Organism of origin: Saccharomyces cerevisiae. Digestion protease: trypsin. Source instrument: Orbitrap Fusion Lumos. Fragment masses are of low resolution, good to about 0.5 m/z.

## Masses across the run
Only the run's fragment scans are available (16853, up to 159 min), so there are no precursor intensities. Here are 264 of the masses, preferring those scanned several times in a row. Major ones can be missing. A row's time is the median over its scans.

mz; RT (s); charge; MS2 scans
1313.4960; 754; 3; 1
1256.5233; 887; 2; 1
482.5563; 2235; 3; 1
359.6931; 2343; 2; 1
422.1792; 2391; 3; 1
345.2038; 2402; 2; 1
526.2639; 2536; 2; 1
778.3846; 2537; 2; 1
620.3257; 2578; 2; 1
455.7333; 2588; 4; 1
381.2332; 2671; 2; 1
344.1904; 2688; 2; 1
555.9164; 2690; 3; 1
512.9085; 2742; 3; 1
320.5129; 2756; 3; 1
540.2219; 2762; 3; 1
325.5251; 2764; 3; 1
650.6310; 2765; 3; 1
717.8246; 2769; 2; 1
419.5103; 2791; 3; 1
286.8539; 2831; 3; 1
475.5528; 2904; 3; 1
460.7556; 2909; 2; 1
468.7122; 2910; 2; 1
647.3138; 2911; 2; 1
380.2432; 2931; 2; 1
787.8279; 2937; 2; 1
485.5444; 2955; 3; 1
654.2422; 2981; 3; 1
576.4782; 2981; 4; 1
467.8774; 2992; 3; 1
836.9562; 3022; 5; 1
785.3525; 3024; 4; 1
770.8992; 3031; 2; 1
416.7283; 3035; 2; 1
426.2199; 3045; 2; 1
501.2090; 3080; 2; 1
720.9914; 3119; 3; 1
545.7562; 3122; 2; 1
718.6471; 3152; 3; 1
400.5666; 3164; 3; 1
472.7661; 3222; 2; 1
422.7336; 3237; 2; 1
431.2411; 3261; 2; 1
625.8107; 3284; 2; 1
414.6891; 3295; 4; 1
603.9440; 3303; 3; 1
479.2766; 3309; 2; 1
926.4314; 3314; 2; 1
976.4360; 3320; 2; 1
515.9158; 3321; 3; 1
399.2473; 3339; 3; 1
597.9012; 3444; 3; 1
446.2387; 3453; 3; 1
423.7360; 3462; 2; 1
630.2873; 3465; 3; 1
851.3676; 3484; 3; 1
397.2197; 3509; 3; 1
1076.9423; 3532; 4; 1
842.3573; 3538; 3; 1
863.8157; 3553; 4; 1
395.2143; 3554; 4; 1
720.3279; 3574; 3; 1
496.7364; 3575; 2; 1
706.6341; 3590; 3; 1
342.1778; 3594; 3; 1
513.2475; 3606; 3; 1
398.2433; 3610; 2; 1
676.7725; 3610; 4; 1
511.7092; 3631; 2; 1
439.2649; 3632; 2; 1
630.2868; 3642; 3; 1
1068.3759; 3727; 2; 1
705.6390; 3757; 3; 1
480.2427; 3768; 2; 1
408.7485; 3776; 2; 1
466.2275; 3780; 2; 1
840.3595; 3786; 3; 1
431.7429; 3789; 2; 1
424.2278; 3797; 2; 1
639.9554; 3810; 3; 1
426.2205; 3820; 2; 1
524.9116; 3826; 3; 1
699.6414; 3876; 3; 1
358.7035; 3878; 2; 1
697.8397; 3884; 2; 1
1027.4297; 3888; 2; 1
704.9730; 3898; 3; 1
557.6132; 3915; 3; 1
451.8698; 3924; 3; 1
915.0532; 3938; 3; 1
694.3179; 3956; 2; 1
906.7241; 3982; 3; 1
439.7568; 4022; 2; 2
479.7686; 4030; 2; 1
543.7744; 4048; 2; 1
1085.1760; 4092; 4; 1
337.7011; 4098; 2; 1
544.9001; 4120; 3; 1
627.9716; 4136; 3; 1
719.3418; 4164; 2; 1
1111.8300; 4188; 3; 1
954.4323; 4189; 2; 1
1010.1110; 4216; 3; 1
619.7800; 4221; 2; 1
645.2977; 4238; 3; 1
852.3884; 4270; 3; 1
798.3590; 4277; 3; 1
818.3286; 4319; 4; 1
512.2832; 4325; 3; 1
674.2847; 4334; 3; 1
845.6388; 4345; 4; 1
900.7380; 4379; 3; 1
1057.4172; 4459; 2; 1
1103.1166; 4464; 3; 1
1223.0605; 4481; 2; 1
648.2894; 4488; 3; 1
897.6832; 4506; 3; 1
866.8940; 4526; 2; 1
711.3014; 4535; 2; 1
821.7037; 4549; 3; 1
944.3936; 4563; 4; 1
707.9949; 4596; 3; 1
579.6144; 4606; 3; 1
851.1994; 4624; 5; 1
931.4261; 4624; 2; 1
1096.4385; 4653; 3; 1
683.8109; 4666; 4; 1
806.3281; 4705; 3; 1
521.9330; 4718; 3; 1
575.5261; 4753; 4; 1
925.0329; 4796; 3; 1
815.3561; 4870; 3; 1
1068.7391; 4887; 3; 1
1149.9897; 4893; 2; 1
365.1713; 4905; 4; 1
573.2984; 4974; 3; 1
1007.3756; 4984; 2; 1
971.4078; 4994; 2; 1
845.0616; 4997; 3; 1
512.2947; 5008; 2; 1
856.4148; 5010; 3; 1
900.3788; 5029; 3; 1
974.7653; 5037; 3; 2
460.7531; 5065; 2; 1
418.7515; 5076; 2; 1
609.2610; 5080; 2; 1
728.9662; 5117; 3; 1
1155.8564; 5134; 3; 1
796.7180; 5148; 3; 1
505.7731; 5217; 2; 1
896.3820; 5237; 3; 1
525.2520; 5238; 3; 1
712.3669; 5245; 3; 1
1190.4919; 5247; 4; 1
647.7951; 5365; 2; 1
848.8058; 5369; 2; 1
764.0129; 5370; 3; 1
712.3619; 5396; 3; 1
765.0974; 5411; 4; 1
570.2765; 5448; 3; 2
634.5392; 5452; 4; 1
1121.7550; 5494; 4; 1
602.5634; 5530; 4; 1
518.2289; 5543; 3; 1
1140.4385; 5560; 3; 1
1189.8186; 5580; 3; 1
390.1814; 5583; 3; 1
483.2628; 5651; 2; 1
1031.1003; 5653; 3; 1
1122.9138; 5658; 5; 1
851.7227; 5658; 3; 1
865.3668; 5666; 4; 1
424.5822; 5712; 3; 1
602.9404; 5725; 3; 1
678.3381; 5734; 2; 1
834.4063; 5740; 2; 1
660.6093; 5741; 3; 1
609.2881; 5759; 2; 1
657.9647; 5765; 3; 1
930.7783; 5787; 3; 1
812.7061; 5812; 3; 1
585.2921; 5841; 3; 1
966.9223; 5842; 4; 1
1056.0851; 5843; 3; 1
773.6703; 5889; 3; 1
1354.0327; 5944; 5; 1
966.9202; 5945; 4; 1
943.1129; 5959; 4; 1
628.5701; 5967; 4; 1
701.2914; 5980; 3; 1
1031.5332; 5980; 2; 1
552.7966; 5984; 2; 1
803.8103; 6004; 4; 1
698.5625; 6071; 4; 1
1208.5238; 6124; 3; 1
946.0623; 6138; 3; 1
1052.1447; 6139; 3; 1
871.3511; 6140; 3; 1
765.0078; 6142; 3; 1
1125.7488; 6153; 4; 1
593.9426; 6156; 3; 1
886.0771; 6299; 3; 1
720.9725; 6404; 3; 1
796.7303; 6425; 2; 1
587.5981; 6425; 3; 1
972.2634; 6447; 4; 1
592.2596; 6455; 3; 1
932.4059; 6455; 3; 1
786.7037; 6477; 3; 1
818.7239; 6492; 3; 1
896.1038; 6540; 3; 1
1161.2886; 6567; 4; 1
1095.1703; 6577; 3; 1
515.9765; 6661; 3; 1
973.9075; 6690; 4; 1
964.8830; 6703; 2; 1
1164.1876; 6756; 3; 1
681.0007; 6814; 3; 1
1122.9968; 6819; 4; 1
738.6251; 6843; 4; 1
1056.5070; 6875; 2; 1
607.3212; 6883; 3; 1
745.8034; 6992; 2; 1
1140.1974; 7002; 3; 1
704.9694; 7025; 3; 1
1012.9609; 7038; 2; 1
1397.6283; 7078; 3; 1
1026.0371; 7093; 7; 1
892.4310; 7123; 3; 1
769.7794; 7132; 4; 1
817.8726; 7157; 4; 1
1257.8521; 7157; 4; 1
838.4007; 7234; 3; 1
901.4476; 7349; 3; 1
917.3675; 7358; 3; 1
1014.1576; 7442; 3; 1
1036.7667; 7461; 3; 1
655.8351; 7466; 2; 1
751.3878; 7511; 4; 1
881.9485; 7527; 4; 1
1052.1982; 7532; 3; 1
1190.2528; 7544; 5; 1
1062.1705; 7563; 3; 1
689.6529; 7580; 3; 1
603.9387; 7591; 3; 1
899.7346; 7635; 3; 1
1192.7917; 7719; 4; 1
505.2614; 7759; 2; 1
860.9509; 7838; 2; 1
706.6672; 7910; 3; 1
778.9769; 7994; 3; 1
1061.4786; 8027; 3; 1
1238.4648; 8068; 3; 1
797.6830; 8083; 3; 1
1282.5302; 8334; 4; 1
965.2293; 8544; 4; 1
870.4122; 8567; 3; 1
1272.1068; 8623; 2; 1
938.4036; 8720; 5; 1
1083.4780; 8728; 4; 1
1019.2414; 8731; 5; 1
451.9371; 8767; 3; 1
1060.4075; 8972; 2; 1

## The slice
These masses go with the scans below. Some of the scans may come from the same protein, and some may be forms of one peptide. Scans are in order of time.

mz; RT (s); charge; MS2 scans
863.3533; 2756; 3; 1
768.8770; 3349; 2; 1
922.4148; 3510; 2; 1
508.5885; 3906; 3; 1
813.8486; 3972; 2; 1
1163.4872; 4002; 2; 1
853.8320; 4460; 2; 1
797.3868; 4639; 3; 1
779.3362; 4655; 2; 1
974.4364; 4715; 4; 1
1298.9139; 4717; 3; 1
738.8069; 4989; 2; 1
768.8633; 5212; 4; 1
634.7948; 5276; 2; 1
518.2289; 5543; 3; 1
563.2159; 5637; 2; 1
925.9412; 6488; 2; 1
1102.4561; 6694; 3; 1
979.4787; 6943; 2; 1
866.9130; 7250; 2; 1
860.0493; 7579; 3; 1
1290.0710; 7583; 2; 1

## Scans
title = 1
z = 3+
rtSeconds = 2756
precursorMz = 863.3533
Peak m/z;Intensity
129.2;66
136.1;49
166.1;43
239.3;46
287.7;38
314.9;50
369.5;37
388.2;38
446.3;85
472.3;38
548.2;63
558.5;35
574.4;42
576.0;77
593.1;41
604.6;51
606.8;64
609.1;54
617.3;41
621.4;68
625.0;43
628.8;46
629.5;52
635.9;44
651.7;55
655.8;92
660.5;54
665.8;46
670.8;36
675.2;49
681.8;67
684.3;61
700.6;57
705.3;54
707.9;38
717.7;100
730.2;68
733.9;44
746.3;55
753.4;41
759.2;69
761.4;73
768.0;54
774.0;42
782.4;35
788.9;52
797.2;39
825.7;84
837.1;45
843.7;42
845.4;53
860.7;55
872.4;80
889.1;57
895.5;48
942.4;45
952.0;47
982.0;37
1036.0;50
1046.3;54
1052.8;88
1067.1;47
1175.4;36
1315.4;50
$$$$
Assigned peaks:
y3 +DRR: 446.3
y11²⁺: 660.5
y15²⁺: 860.7
b2²⁺ +QK: 129.2
Best candidate: QKENSNS[Phospho]PSSEGNEEDEAEDRR as its M+1 isotope, 60%

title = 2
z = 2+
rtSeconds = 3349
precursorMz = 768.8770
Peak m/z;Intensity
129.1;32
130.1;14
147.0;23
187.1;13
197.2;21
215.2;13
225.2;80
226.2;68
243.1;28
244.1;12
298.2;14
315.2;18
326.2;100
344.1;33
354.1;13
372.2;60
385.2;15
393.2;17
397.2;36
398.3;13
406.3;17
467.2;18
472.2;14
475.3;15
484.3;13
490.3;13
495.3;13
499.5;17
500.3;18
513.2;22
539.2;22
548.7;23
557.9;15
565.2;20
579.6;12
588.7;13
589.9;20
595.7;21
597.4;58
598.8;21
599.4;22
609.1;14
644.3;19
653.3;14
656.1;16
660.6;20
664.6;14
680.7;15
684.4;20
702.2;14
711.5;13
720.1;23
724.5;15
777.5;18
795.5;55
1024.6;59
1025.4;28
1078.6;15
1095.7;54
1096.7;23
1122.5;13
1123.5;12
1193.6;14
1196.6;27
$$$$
Assigned peaks:
y1 +K: 147.0
y3 +PK: 372.2
y4 +K: 500.3
y5 +P: 597.4
y9: 1122.5
y10 +A: 1193.6
b2 +[Acetyl]-SL: 243.1
b3 +T: 344.1
b6 +AND: 644.3
y1-H2O: 129.1
y3-H2O: 354.1
y7-H3PO4: 795.5
y9-H3PO4: 1024.6
y11-H3PO4: 1196.6
y11-H3PO4²⁺: 598.8
b2-H2O: 225.2
b3-H2O: 326.2
b4-H2O: 397.2
a2: 215.2
parent-H3PO4²⁺: 720.1
b4-H2O isotope: 398.3
y9-H3PO4 isotope: 1025.4
Best candidate: [Acetyl]-SLTANDES[Phospho]PKPKK, 99%

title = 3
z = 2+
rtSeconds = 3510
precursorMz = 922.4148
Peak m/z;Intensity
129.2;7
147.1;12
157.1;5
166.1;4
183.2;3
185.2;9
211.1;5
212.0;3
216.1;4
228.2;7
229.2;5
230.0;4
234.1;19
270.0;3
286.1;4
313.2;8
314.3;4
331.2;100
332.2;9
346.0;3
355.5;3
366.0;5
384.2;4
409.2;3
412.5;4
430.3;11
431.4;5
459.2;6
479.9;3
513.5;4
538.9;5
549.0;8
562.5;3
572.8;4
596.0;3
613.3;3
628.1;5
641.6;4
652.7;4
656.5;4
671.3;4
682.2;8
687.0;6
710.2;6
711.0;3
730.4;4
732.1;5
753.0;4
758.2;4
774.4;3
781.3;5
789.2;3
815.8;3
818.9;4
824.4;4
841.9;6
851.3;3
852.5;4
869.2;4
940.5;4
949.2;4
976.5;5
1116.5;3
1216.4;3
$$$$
Assigned peaks:
y1 +K: 147.1
y2 +S: 234.1
y3 +P: 331.2
y4 +V: 430.3
b2 +IN: 228.2
y1-H2O: 129.2
y2-H2O: 216.1
y3-H2O: 313.2
b2-NH3: 211.1
Best candidate: INNGNDNDNDNDVVPSK, 99%

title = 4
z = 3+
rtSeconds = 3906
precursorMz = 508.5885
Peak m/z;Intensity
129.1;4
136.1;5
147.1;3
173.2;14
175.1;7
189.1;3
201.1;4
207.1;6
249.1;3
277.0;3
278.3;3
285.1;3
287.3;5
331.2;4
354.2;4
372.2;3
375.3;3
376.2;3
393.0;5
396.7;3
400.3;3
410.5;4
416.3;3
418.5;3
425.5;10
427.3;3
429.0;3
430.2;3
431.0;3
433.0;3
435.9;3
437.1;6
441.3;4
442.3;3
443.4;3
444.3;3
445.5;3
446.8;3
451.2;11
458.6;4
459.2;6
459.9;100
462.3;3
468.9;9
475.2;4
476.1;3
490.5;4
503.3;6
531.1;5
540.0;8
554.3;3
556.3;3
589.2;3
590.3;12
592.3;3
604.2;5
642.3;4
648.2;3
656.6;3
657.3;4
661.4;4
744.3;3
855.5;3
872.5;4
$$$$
Assigned peaks:
y1 +K: 147.1
y3 +IR: 416.3
y4 +S: 503.3
y5 +S: 590.3
y6 +A: 661.4
y8 +PN: 872.5
b2 +LS: 201.1
b12³⁺: 459.9
b5-H3PO4: 554.3
b9-H3PO4²⁺: 462.3
a2: 173.2
Best candidate: LSFHS[Phospho]PNASSIRK, 99%

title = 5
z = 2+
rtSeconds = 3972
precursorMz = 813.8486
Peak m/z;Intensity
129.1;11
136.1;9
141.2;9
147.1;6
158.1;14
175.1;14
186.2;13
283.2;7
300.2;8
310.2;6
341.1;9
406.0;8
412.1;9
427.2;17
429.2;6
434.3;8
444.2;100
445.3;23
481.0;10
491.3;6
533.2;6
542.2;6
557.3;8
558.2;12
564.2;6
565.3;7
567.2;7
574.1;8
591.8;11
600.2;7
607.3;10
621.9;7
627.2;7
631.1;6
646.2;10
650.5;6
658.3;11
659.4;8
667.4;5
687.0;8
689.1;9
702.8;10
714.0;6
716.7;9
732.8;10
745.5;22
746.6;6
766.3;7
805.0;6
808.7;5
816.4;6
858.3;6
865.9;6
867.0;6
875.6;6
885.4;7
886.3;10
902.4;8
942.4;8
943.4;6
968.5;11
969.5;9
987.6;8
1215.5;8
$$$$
Assigned peaks:
y1 +R: 175.1
y4 +PGD: 444.2
y5 +L: 557.3
y6 +T: 658.3
y7 +S: 745.5
y8 +A: 816.4
b3 +GGA: 186.2
b5 +EN: 429.2
y4-NH3: 427.2
y9-H3PO4: 885.4
b5-NH3: 412.1
b7-NH3: 627.2
a3 or y1-NH3: 158.1
parent-H2O²⁺: 805.0
y4 isotope: 445.3
y7 isotope: 746.6
Best candidate: GGAENNTS[Phospho]ASTLPGDR, 90% / GGAENNT[Phospho]SASTLPGDR, 10%
Same sequence; the site is what is uncertain.

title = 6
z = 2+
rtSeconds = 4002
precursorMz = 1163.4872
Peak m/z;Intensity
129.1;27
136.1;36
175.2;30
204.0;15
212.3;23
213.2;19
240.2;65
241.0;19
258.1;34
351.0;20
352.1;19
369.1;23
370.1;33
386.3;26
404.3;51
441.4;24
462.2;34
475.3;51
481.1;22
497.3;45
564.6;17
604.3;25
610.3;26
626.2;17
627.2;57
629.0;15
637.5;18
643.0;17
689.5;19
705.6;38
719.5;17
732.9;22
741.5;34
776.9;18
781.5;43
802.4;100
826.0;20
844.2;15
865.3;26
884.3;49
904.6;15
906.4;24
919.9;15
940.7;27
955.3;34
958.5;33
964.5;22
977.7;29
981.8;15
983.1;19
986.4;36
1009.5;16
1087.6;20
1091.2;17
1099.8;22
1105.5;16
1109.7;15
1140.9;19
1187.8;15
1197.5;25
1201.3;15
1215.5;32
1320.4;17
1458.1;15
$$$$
Assigned peaks:
y1 +R: 175.2
y3 +ND: 404.3
y4 +A: 475.3
y5 +E: 604.3
y7 +PT: 802.4
y15²⁺: 906.4
b2 +QE: 258.1
y3-H2O: 386.3
y9-H3PO4: 958.5
y11-H3PO4: 1215.5
b2-H2O: 240.2
b3-H2O: 369.1
b3-NH3: 370.1
b4-H2O: 497.3
b5-NH3: 627.2
Best candidate: QEEQEQQIEQSS[Phospho]PTEANDR, 85% / QEEQEQQIEQS[Phospho]SPTEANDR, 15%
Same sequence; the site is what is uncertain.

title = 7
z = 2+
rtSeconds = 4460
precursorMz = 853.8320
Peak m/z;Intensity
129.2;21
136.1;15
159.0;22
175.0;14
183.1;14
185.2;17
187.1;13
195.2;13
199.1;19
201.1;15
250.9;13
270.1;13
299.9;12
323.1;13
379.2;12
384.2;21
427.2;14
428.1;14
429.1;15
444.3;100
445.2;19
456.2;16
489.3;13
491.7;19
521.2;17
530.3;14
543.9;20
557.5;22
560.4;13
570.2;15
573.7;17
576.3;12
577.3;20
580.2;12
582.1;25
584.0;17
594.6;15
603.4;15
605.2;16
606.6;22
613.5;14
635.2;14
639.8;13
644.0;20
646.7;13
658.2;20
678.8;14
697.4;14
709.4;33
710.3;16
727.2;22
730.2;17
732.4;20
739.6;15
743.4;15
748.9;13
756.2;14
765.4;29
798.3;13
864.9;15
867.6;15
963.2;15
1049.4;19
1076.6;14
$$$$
Assigned peaks:
y1 +R: 175.0
y4 +PGD: 444.3
y5 +L: 557.5
y11²⁺: 639.8
b5: 429.1
b10: 1049.4
y4 isotope: 445.2
Best candidate: GGAENNTS[Phospho]AS[Phospho]TLPGDR, 45% / GGAENNT[Phospho]SAS[Phospho]TLPGDR, 35% / GGAENNT[Phospho]S[Phospho]ASTLPGDR, 5% / GGAENNTS[Phospho]AST[Phospho]LPGDR, 5%
Same sequence; the site is what is uncertain.

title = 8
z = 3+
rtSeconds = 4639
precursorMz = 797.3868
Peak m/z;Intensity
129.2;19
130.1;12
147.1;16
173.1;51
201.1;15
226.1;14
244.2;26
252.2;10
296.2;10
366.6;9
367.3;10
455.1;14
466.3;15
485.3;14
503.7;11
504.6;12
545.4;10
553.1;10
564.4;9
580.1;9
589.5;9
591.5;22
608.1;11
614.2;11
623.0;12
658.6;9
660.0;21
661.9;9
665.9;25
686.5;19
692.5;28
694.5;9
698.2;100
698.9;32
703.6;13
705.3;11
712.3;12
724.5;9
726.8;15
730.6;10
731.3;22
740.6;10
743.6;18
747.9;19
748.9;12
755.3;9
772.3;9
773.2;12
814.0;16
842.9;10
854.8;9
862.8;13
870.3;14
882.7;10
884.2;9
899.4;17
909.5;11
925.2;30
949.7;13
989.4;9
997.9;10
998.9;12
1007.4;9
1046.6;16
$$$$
Assigned peaks:
y1 +K: 147.1
y2 +P: 244.2
y6: 712.3
y8 +GT: 870.3
y9 +H: 1007.4
y16²⁺: 862.8
y19²⁺ +TAV: 998.9
b2 +TV: 201.1
b14²⁺: 692.5
y2-H2O: 226.1
y6-H3PO4: 614.2
y8-H3PO4: 772.3
y9-H3PO4: 909.5
y16-H3PO4²⁺: 814.0
y19-H3PO4²⁺: 949.7
a2: 173.1
y20³⁺ or y21-H3PO4³⁺: 698.2
Best candidate: TVPPTAVNSTLNSTHGTETAS[Phospho]PK, 80% / TVPPTAVNSTLNSTHGTET[Phospho]ASPK, 15%
Same sequence; the site is what is uncertain.

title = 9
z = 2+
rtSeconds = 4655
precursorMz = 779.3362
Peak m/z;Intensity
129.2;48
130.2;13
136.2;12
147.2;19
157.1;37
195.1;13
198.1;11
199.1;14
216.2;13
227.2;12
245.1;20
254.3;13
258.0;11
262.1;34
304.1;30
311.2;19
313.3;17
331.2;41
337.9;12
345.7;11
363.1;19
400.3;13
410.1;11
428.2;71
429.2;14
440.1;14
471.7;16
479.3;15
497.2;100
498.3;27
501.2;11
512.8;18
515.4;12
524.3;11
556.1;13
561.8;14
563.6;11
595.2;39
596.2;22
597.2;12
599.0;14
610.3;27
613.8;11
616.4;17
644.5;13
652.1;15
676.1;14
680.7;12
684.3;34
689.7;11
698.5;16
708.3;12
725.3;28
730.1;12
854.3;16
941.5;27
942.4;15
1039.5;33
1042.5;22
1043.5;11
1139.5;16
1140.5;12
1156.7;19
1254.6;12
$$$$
Assigned peaks:
y1 +K: 147.2
y3 +PS: 331.2
y5 +PS[Phospho]: 595.2
y6 +L: 708.3
y9 +SED: 1039.5
y11 +NT: 1254.6
b2 +GV: 157.1
b3 +M[Oxidation]: 304.1
y2-H2O: 216.2
y3-H2O: 313.3
y5-H3PO4: 497.2
y6-H3PO4: 610.3
y7-H3PO4: 725.3
y8-H3PO4²⁺: 428.2
y9-H3PO4: 941.5
y11-H3PO4: 1156.7
b5-H2O: 501.2
a2: 129.2
y4-H3PO4 or b4-H2O: 400.3
y10-H3PO4 or b10-H2O: 1042.5
y9-H3PO4 isotope: 942.4
Best candidate: GVM[Oxidation]NTSEDLPS[Phospho]PSK, 98%

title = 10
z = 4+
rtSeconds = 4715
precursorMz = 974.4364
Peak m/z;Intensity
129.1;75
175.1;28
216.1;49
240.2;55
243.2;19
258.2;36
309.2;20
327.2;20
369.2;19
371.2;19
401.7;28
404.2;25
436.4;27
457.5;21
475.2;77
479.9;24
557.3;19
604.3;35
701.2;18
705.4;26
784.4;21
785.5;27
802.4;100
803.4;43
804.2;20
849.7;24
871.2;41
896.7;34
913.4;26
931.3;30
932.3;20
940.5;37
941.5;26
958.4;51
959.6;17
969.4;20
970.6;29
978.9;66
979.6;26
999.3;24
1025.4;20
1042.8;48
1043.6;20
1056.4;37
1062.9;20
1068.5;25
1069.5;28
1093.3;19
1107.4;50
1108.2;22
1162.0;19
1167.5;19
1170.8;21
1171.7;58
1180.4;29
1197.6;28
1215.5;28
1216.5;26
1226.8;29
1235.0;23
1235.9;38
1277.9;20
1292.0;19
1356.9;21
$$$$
Relative to scan 6, this peptide measures about 1568.76 Da heavier. Shared peaks include scan 6's y1, y3, y4 and y5.
Assigned peaks:
y1 +R: 175.1
y3 +ND: 404.2
y4 +A: 475.2
y5 +E: 604.3
y6 +T: 705.4
y8 +S[Phospho]P: 969.4
y9 +S: 1056.4
b5: 557.3
b9: 931.3
b15²⁺: 785.5
b16²⁺ +Q: 849.7
b18²⁺ +EE: 978.9
b19²⁺ +Q: 1042.8
b20²⁺ +E: 1107.4
b22²⁺ +QQ: 1235.0
b23²⁺ +I: 1292.0
y8-H3PO4²⁺: 436.4
y9-H3PO4: 958.4
y9-H3PO4²⁺: 479.9
y10-NH3: 1167.5
y11-H3PO4: 1215.5
b3-H2O: 327.2
b9-H2O: 913.4
b8²⁺ or y7²⁺: 401.7
b8-H2O or y7-H2O: 784.4
y7 or b8: 802.4
b9 isotope: 932.3
y9-H3PO4 isotope: 959.6
y11-H3PO4 isotope: 1216.5
Best candidate: [Acetyl]-SSKPDTGSEISGPQRQEEQEQQIEQSS[Phospho]PTEANDR, 90% / [Acetyl]-SSKPDTGSEISGPQRQEEQEQQIEQSSPT[Phospho]EANDR, 5%
Same sequence; the site is what is uncertain.

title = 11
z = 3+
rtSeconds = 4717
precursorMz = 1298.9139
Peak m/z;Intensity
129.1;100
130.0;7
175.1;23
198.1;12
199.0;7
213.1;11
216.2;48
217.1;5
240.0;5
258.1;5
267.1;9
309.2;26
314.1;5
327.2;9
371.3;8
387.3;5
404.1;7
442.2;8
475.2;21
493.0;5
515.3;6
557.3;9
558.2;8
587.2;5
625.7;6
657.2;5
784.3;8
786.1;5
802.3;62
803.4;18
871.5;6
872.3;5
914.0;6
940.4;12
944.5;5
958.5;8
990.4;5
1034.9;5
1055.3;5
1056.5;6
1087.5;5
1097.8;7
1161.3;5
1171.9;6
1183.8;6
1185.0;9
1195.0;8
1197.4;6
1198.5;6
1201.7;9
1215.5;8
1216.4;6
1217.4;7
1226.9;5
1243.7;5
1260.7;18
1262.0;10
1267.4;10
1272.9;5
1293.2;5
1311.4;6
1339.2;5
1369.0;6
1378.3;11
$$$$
Same neutral mass as scan 10, in a different charge state and at about the same time. Recurring here: that scan's b5, y1, y3, y4 and y9.
Assigned peaks:
y1 +R: 175.1
y3 +ND: 404.1
y4 +A: 475.2
y9: 1056.5
y11²⁺ +EQ: 657.2
y17²⁺: 1034.9
b1 +[Acetyl]-S: 130.0
b2 +S: 217.1
b4 +KP: 442.2
b5 +D: 557.3
b17²⁺: 914.0
y5-NH3: 587.2
y8-H3PO4: 871.5
y9-H3PO4: 958.5
y11-H3PO4: 1215.5
b3-H2O: 327.2
b8-H2O or y7-H2O: 784.3
y7 or b8: 802.3
y11-H3PO4 isotope: 1216.4
Best candidate: [Acetyl]-SSKPDTGSEISGPQRQEEQEQQIEQSS[Phospho]PTEANDR, 70% / [Acetyl]-SSKPDTGSEISGPQRQEEQEQQIEQS[Phospho]SPTEANDR, 10%
Same sequence; the site is what is uncertain.

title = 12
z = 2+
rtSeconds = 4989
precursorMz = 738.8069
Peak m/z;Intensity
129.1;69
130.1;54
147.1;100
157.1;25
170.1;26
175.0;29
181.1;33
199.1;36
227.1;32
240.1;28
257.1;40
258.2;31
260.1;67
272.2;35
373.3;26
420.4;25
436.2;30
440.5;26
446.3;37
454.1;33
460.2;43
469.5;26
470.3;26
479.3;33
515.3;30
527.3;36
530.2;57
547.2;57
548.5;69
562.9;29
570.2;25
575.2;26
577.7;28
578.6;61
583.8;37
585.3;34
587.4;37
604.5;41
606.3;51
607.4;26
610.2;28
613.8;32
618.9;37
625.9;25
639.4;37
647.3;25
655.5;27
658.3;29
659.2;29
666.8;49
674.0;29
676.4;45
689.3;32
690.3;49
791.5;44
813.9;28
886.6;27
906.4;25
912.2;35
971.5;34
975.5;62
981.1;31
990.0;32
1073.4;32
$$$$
Assigned peaks:
y1 +K: 147.1
y2 +I: 260.1
y3 +L: 373.3
y4 +S: 460.2
y5 +S: 547.2
y6 +E: 676.4
y7 +D: 791.5
y8 +D: 906.4
y9 +S[Phospho]: 1073.4
b3 +AAN: 257.1
y9-H3PO4: 975.5
y11-H3PO4²⁺: 618.9
b3-NH3: 240.1
b8-H2O: 912.2
parent-H3PO4²⁺: 690.3
Best candidate: AANM[Oxidation]S[Phospho]DDESSLIK, 99%

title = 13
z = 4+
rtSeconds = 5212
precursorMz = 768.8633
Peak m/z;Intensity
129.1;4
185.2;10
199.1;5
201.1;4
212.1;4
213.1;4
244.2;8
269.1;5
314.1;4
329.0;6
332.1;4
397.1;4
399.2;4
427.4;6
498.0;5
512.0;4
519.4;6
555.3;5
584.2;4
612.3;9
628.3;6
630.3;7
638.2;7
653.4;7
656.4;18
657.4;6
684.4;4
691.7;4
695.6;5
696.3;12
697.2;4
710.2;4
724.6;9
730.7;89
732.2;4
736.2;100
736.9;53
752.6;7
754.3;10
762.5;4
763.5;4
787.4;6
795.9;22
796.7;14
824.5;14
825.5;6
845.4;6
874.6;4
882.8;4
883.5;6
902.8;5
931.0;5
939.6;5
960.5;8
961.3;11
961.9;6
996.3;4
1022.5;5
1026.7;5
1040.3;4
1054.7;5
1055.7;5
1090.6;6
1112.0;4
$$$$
Assigned peaks:
y2 +PK: 244.2
y7: 824.5
y9 +EH: 1090.6
y12²⁺ +SNV: 696.3
y13²⁺ +I: 752.6
y14²⁺ +S: 795.9
y17²⁺ +DDV: 960.5
y19²⁺ +GM: 1054.7
b5: 653.4
b6 +T: 754.3
b9 +PNG: 1022.5
y1-H2O: 129.1
b5-H3PO4: 555.3
b6-H3PO4: 656.4
b6-H3PO4²⁺: 329.0
b10-H3PO4: 1055.7
b14-H3PO4²⁺ or b6-H2O: 736.2
b6-H3PO4 isotope: 657.4
y7 isotope: 825.5
Best candidate: S[Phospho]RESITPNGMDDVSISNVEHPRPTEPK, 55% / SRES[Phospho]ITPNGMDDVSISNVEHPRPTEPK, 30% / SRESIT[Phospho]PNGMDDVSISNVEHPRPTEPK, 15%
Same sequence; the site is what is uncertain.

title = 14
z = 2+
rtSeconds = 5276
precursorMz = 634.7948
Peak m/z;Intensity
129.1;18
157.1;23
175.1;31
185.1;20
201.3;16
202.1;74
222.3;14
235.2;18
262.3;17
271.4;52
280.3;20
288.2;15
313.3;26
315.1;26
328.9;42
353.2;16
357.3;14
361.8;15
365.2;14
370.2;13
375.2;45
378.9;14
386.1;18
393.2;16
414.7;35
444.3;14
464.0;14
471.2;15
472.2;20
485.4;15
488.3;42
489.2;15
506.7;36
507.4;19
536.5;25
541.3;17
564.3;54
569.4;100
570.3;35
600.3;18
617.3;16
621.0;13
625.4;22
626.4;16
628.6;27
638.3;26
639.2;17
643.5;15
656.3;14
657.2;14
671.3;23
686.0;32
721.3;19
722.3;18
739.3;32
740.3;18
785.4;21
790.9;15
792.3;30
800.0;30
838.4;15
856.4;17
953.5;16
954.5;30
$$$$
Assigned peaks:
y1 +R: 175.1
y2 +I: 288.2
y3 +S: 375.2
y4 +P: 472.2
y5 +P: 569.4
y8 +AM[Oxidation]S[Phospho]: 954.5
b2 +SN: 202.1
b3 +L: 315.1
b4 +A: 386.1
y6-H3PO4: 638.3
y7-H3PO4: 785.4
y8-H3PO4: 856.4
y9-H3PO4²⁺: 485.4
b2-NH3: 185.1
y5 isotope: 570.3
Best candidate: SNLAM[Oxidation]S[Phospho]PPSIR, 99%

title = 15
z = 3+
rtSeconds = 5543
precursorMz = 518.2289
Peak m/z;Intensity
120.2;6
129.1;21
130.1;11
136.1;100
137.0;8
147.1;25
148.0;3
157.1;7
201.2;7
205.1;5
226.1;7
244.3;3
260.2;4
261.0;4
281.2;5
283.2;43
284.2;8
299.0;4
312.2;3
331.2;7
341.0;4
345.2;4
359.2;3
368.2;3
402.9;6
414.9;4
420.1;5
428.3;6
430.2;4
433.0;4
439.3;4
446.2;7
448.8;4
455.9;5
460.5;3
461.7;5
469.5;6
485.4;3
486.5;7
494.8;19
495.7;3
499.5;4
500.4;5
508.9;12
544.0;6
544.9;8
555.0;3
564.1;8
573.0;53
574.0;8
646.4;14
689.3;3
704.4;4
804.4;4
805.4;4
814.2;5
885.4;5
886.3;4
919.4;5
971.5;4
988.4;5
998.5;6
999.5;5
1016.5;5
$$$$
Assigned peaks:
y1 +K: 147.1
y2 +I: 260.2
y3 +A: 331.2
y4 +D: 446.2
y6 +DK: 689.3
y6²⁺: 345.2
y7 +D: 804.4
y7²⁺: 402.9
y8 +D: 919.4
b3 +YFG: 368.2
y1-H2O: 129.1
y4-H2O: 428.3
y9-H3PO4: 988.4
y9-H3PO4²⁺: 494.8
y11-H3PO4²⁺: 573.0
y12-H3PO4²⁺: 646.4
a2: 283.2
Y immonium: 136.1
Best candidate: YFGVS[Phospho]DDDKDAIK, 99%

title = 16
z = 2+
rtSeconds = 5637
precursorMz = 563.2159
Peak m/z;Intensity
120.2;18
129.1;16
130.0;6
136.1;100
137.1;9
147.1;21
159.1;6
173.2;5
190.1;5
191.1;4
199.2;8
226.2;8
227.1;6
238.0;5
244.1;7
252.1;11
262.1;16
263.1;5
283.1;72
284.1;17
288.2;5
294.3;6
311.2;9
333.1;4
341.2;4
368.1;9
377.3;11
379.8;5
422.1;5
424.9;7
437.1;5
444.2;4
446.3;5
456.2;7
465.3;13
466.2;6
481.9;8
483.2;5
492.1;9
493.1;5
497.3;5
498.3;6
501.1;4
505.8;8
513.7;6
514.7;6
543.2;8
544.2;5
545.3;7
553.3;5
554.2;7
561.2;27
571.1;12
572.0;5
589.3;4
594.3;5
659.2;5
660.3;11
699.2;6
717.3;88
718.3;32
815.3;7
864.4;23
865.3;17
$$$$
Against scan 15, the neutral mass is about 427.25 Da lighter. The peaks in common include scan 15's b3 and y1. Shifted by that mass: that scan's y6 to 262.1 (y2 here), y7 to 377.3 (y3 here), y8 to 492.1 (y4 here).
Assigned peaks:
y1 +K: 147.1
y2 +D: 262.1
y3 +D: 377.3
y4 +D: 492.1
y5 +S[Phospho]: 659.2
y7 +GV: 815.3
y8²⁺ +F: 481.9
b2 +YF: 311.2
b3 +G: 368.1
y1-H2O: 129.1
y2-H2O: 244.1
y5-H3PO4: 561.2
y6-H3PO4: 660.3
y7-H3PO4: 717.3
a2: 283.1
y8-H3PO4 or b7: 864.4
F immonium: 120.2
y7-H3PO4 isotope: 718.3
Best candidate: YFGVS[Phospho]DDDK, 99%

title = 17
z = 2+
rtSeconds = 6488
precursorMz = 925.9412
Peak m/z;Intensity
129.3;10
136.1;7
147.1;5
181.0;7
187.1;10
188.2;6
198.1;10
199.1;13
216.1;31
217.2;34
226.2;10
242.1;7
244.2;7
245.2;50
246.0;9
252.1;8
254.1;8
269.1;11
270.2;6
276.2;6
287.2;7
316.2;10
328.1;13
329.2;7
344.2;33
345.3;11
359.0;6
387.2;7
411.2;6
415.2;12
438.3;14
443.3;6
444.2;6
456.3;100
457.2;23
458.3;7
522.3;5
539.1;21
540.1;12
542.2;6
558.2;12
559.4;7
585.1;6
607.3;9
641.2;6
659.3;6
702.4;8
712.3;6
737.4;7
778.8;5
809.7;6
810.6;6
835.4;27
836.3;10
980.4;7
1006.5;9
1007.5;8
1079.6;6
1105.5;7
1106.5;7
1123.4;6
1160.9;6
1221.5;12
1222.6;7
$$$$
Assigned peaks:
y1 +K: 147.1
y3 +PD: 359.0
y4 +P: 456.3
y7 +PTT[Phospho]: 835.4
y11: 1221.5
b2 +NT: 216.1
b3 +A: 287.2
y1-H2O: 129.3
y2-H2O: 244.2
y2-NH3: 245.2
y4-H2O: 438.3
y5-H3PO4: 539.1
y7-H3PO4: 737.4
y10-NH3: 1105.5
y11-H3PO4: 1123.4
b2-H2O: 198.1
b2-NH3: 199.1
b3-H2O: 269.1
b7-NH3: 712.3
y4 isotope: 457.2
y7 isotope: 836.3
Best candidate: NTAPFVVDTAPTT[Phospho]PPDK, 80% / NTAPFVVDTAPT[Phospho]TPPDK, 20%
Same sequence; the site is what is uncertain.

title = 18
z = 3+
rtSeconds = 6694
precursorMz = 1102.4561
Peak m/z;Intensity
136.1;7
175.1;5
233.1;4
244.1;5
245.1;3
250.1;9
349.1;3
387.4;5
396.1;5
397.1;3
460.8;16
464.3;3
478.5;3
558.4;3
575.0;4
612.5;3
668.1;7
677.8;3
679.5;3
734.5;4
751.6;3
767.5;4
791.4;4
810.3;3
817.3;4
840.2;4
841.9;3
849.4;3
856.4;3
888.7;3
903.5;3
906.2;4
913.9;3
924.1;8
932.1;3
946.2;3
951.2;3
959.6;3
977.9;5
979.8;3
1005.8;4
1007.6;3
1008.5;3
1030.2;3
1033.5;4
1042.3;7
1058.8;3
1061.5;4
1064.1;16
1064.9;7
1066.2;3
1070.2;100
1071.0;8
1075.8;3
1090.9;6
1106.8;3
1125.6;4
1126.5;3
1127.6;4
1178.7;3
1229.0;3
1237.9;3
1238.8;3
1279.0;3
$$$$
Assigned peaks:
y1 +R: 175.1
y6: 791.4
y7²⁺ +E: 460.8
b3 +NYA: 349.1
b7: 734.5
b10 +EFD: 1125.6
y7-NH3: 903.5
a2: 250.1
parent-H3PO4³⁺: 1070.2
Y immonium: 136.1
b10 isotope: 1126.5
Best candidate: NYAGGRDEFDEEEYS[Phospho]EGELDEIRESMR, 80% / NYAGGRDEFDEEEY[Phospho]SEGELDEIRESMR, 10%
Same sequence; the site is what is uncertain.

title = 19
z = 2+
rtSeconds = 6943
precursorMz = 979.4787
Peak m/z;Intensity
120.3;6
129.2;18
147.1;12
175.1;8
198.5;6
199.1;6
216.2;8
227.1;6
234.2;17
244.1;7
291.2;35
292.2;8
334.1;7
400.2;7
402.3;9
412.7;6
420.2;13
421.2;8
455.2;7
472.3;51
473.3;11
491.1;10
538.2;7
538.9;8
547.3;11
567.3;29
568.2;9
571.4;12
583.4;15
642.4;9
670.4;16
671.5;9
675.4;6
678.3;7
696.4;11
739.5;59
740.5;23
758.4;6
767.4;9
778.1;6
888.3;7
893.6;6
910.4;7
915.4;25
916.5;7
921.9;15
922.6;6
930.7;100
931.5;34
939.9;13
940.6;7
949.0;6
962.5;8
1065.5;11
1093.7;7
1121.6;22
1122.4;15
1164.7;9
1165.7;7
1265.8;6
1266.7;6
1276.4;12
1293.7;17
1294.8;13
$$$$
Assigned peaks:
y1 +K: 147.1
y2 +S: 234.2
y3 +G: 291.2
y4 +E: 420.2
y5 +F: 567.3
y6 +E: 696.4
y7 +A: 767.4
y11: 1121.6
b2 +RS: 244.1
b4 +LD: 472.3
b5 +V: 571.4
b6 +V: 670.4
y4-H2O: 402.3
y6-H2O: 678.3
b2-NH3: 227.1
b4-NH3: 455.2
b7-H3PO4: 739.5
b9-H3PO4: 893.6
b11-H3PO4: 1093.7
b11-H3PO4²⁺: 547.3
b12-H3PO4: 1164.7
b13-H3PO4: 1293.7
a6: 642.4
a1 or y1-H2O: 129.2
parent-H3PO4²⁺: 930.7
b4 isotope: 473.3
y5 isotope: 568.2
b6 isotope: 671.5
b7-H3PO4 isotope: 740.5
y11 isotope: 1122.4
b12-H3PO4 isotope: 1165.7
b13-H3PO4 isotope: 1294.8
Best candidate: RSLDVVS[Phospho]PGSLAEFEGSK, 98%

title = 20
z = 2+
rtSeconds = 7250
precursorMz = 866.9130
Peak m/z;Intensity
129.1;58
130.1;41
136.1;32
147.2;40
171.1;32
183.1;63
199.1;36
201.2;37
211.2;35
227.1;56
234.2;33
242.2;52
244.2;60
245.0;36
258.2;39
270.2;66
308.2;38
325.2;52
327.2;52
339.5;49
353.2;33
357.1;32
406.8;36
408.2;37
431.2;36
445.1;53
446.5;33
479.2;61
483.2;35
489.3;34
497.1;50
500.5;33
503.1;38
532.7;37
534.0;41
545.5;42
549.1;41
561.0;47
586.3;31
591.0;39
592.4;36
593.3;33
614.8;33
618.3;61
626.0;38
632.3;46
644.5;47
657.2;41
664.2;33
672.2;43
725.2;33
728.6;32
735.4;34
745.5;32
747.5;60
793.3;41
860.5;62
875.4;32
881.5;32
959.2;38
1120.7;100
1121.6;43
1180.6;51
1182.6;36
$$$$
Assigned peaks:
y1 +K: 147.2
y4 +LTQ: 489.3
y5 +E: 618.3
y6 +E: 747.5
y7 +L: 860.5
y9 +PY: 1120.7
y9²⁺: 561.0
y1-H2O: 129.1
b2-H3PO4: 171.1
b3-H3PO4: 270.2
b4-H3PO4: 357.1
Y immonium: 136.1
y9 isotope: 1121.6
Best candidate: S[Phospho]TVSSAPYLEELTQK, 35% / STVS[Phospho]SAPYLEELTQK, 25% / ST[Phospho]VSSAPYLEELTQK, 25% / STVSS[Phospho]APYLEELTQK, 10%
Same sequence; the site is what is uncertain.

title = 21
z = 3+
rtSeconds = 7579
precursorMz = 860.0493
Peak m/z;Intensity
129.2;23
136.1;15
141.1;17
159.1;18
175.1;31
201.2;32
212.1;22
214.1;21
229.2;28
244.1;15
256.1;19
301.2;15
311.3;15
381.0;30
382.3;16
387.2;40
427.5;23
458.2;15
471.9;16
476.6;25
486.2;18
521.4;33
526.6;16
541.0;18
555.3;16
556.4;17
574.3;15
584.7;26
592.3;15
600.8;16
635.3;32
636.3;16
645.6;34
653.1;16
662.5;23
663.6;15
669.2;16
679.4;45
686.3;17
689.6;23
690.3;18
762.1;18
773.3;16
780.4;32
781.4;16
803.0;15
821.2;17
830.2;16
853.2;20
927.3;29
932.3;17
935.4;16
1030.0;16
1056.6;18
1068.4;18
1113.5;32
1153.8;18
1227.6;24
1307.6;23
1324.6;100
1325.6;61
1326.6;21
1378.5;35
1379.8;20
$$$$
Assigned peaks:
y1 +R: 175.1
y5: 592.3
y6 +S: 679.4
y7 +T: 780.4
y8 +F: 927.3
y9 +E: 1056.6
y10 +G: 1113.5
y11 +N: 1227.6
y12 +P: 1324.6
b5: 556.4
b10²⁺: 521.4
b16²⁺: 762.1
y5-H2O: 574.3
y12-NH3: 1307.6
b3-H3PO4: 256.1
b5-H3PO4: 458.2
b6-H2O: 653.1
b7-H3PO4: 686.3
b8-H3PO4: 773.3
b24-H3PO4²⁺: 1153.8
a2: 159.1
b4-H3PO4 or y3-NH3: 387.2
y7 isotope: 781.4
y12 isotope: 1325.6
Best candidate: SVS[Phospho]MADLSVAAAAPNGEFTSTSNDR, 50% / S[Phospho]VSMADLSVAAAAPNGEFTSTSNDR, 45%
Same sequence; the site is what is uncertain.

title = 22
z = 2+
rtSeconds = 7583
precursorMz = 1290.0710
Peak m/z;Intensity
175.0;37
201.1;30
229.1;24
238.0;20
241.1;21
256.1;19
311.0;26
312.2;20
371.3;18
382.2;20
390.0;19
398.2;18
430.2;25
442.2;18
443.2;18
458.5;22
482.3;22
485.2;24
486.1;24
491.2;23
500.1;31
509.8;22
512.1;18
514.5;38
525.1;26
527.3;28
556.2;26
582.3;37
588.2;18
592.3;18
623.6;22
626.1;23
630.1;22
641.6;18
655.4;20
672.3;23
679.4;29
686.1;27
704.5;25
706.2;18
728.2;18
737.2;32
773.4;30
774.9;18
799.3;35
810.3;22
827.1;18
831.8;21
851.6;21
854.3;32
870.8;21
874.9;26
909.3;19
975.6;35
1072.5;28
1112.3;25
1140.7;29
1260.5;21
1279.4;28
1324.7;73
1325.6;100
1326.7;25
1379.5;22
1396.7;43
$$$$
Assigned peaks:
y1 +R: 175.0
y4 +SND: 491.2
y5 +T: 592.3
y6 +S: 679.4
y12: 1325.6
y13 +A: 1396.7
b4: 485.2
b5 +A: 556.2
b11: 1112.3
y13-NH3: 1379.5
b3-H3PO4: 256.1
b8-H3PO4: 773.4
y12 isotope: 1326.7
Best candidate: S[Phospho]VSMADLSVAAAAPN[Deamidated]GEFTSTSNDR, 35% / S[Phospho]VSMADLSVAAAAPNGEFTSTSNDR as its M+1 isotope, 35% / SVS[Phospho]MADLSVAAAAPNGEFTSTSNDR as its M+1 isotope, 15%

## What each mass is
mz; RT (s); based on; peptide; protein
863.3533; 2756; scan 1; QKENSNS[Phospho]PSSEGNEEDEAEDRR as its M+1 isotope (uncertain); BNI1, if the peptide is right
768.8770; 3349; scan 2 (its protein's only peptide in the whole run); [Acetyl]-SLTANDES[Phospho]PKPKK; SAS3 (rests on one peptide)
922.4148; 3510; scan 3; INNGNDNDNDNDVVPSK; YAP1
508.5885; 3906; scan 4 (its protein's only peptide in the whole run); LSFHS[Phospho]PNASSIRK; CDC13 (rests on one peptide)
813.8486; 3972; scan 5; GGAENNTS[Phospho]ASTLPGDR (site uncertain); BNI1
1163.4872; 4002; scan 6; QEEQEQQIEQSS[Phospho]PTEANDR (site uncertain); CYR1
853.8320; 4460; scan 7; GGAENNTS[Phospho]AS[Phospho]TLPGDR (site uncertain); BNI1
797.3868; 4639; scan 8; TVPPTAVNSTLNSTHGTETAS[Phospho]PK (site uncertain); CYR1
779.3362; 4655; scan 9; GVM[Oxidation]NTSEDLPS[Phospho]PSK; BNI1
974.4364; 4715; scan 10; [Acetyl]-SSKPDTGSEISGPQRQEEQEQQIEQSS[Phospho]PTEANDR (site uncertain); CYR1
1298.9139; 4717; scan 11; [Acetyl]-SSKPDTGSEISGPQRQEEQEQQIEQSS[Phospho]PTEANDR (uncertain); CYR1, if the peptide is right
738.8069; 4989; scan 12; AANM[Oxidation]S[Phospho]DDESSLIK; YAP1
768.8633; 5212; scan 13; S[Phospho]RESITPNGMDDVSISNVEHPRPTEPK (site uncertain); CYR1
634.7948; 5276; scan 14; SNLAM[Oxidation]S[Phospho]PPSIR; CYR1
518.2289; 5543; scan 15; YFGVS[Phospho]DDDKDAIK; AIR2
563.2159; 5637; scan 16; YFGVS[Phospho]DDDK; AIR2
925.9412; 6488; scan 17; NTAPFVVDTAPTT[Phospho]PPDK (site uncertain); AIR2
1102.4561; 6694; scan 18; NYAGGRDEFDEEEYS[Phospho]EGELDEIRESMR (site uncertain); PSH1
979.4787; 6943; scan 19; RSLDVVS[Phospho]PGSLAEFEGSK; YAP1
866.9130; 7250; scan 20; S[Phospho]TVSSAPYLEELTQK (site uncertain); BNI1
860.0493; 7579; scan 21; SVS[Phospho]MADLSVAAAAPNGEFTSTSNDR (site uncertain); CYR1
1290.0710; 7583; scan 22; S[Phospho]VSMADLSVAAAAPN[Deamidated]GEFTSTSNDR (modification uncertain); CYR1

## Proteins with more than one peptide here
- Scans 3, 12 and 19: 3 peptides of AP-1-like transcription factor YAP1 (YAP1, P19880). These scans cover residues 8-25, 524-536 and 575-591 of its 650 residues.
- Scans 5, 7, 9 and 20: 3 peptides of Protein BNI1 (BNI1, P41832). These scans cover residues 318-333, 1137-1151 and 1879-1892 of its 1953 residues. Scan 1 may belong here too.
- Scans 6, 8, 10, 13, 14, 21 and 22: 6 peptides of Adenylate cyclase (CYR1, P08678). These scans cover residues 2-35, 75-101, 400-422, 433-457 and 554-564 of its 2026 residues. Scan 11 may belong here too.
- Scans 15, 16 and 17: 3 peptides of Protein AIR2 (AIR2, Q12476). These scans cover residues 4-20 and 45-57 of its 344 residues.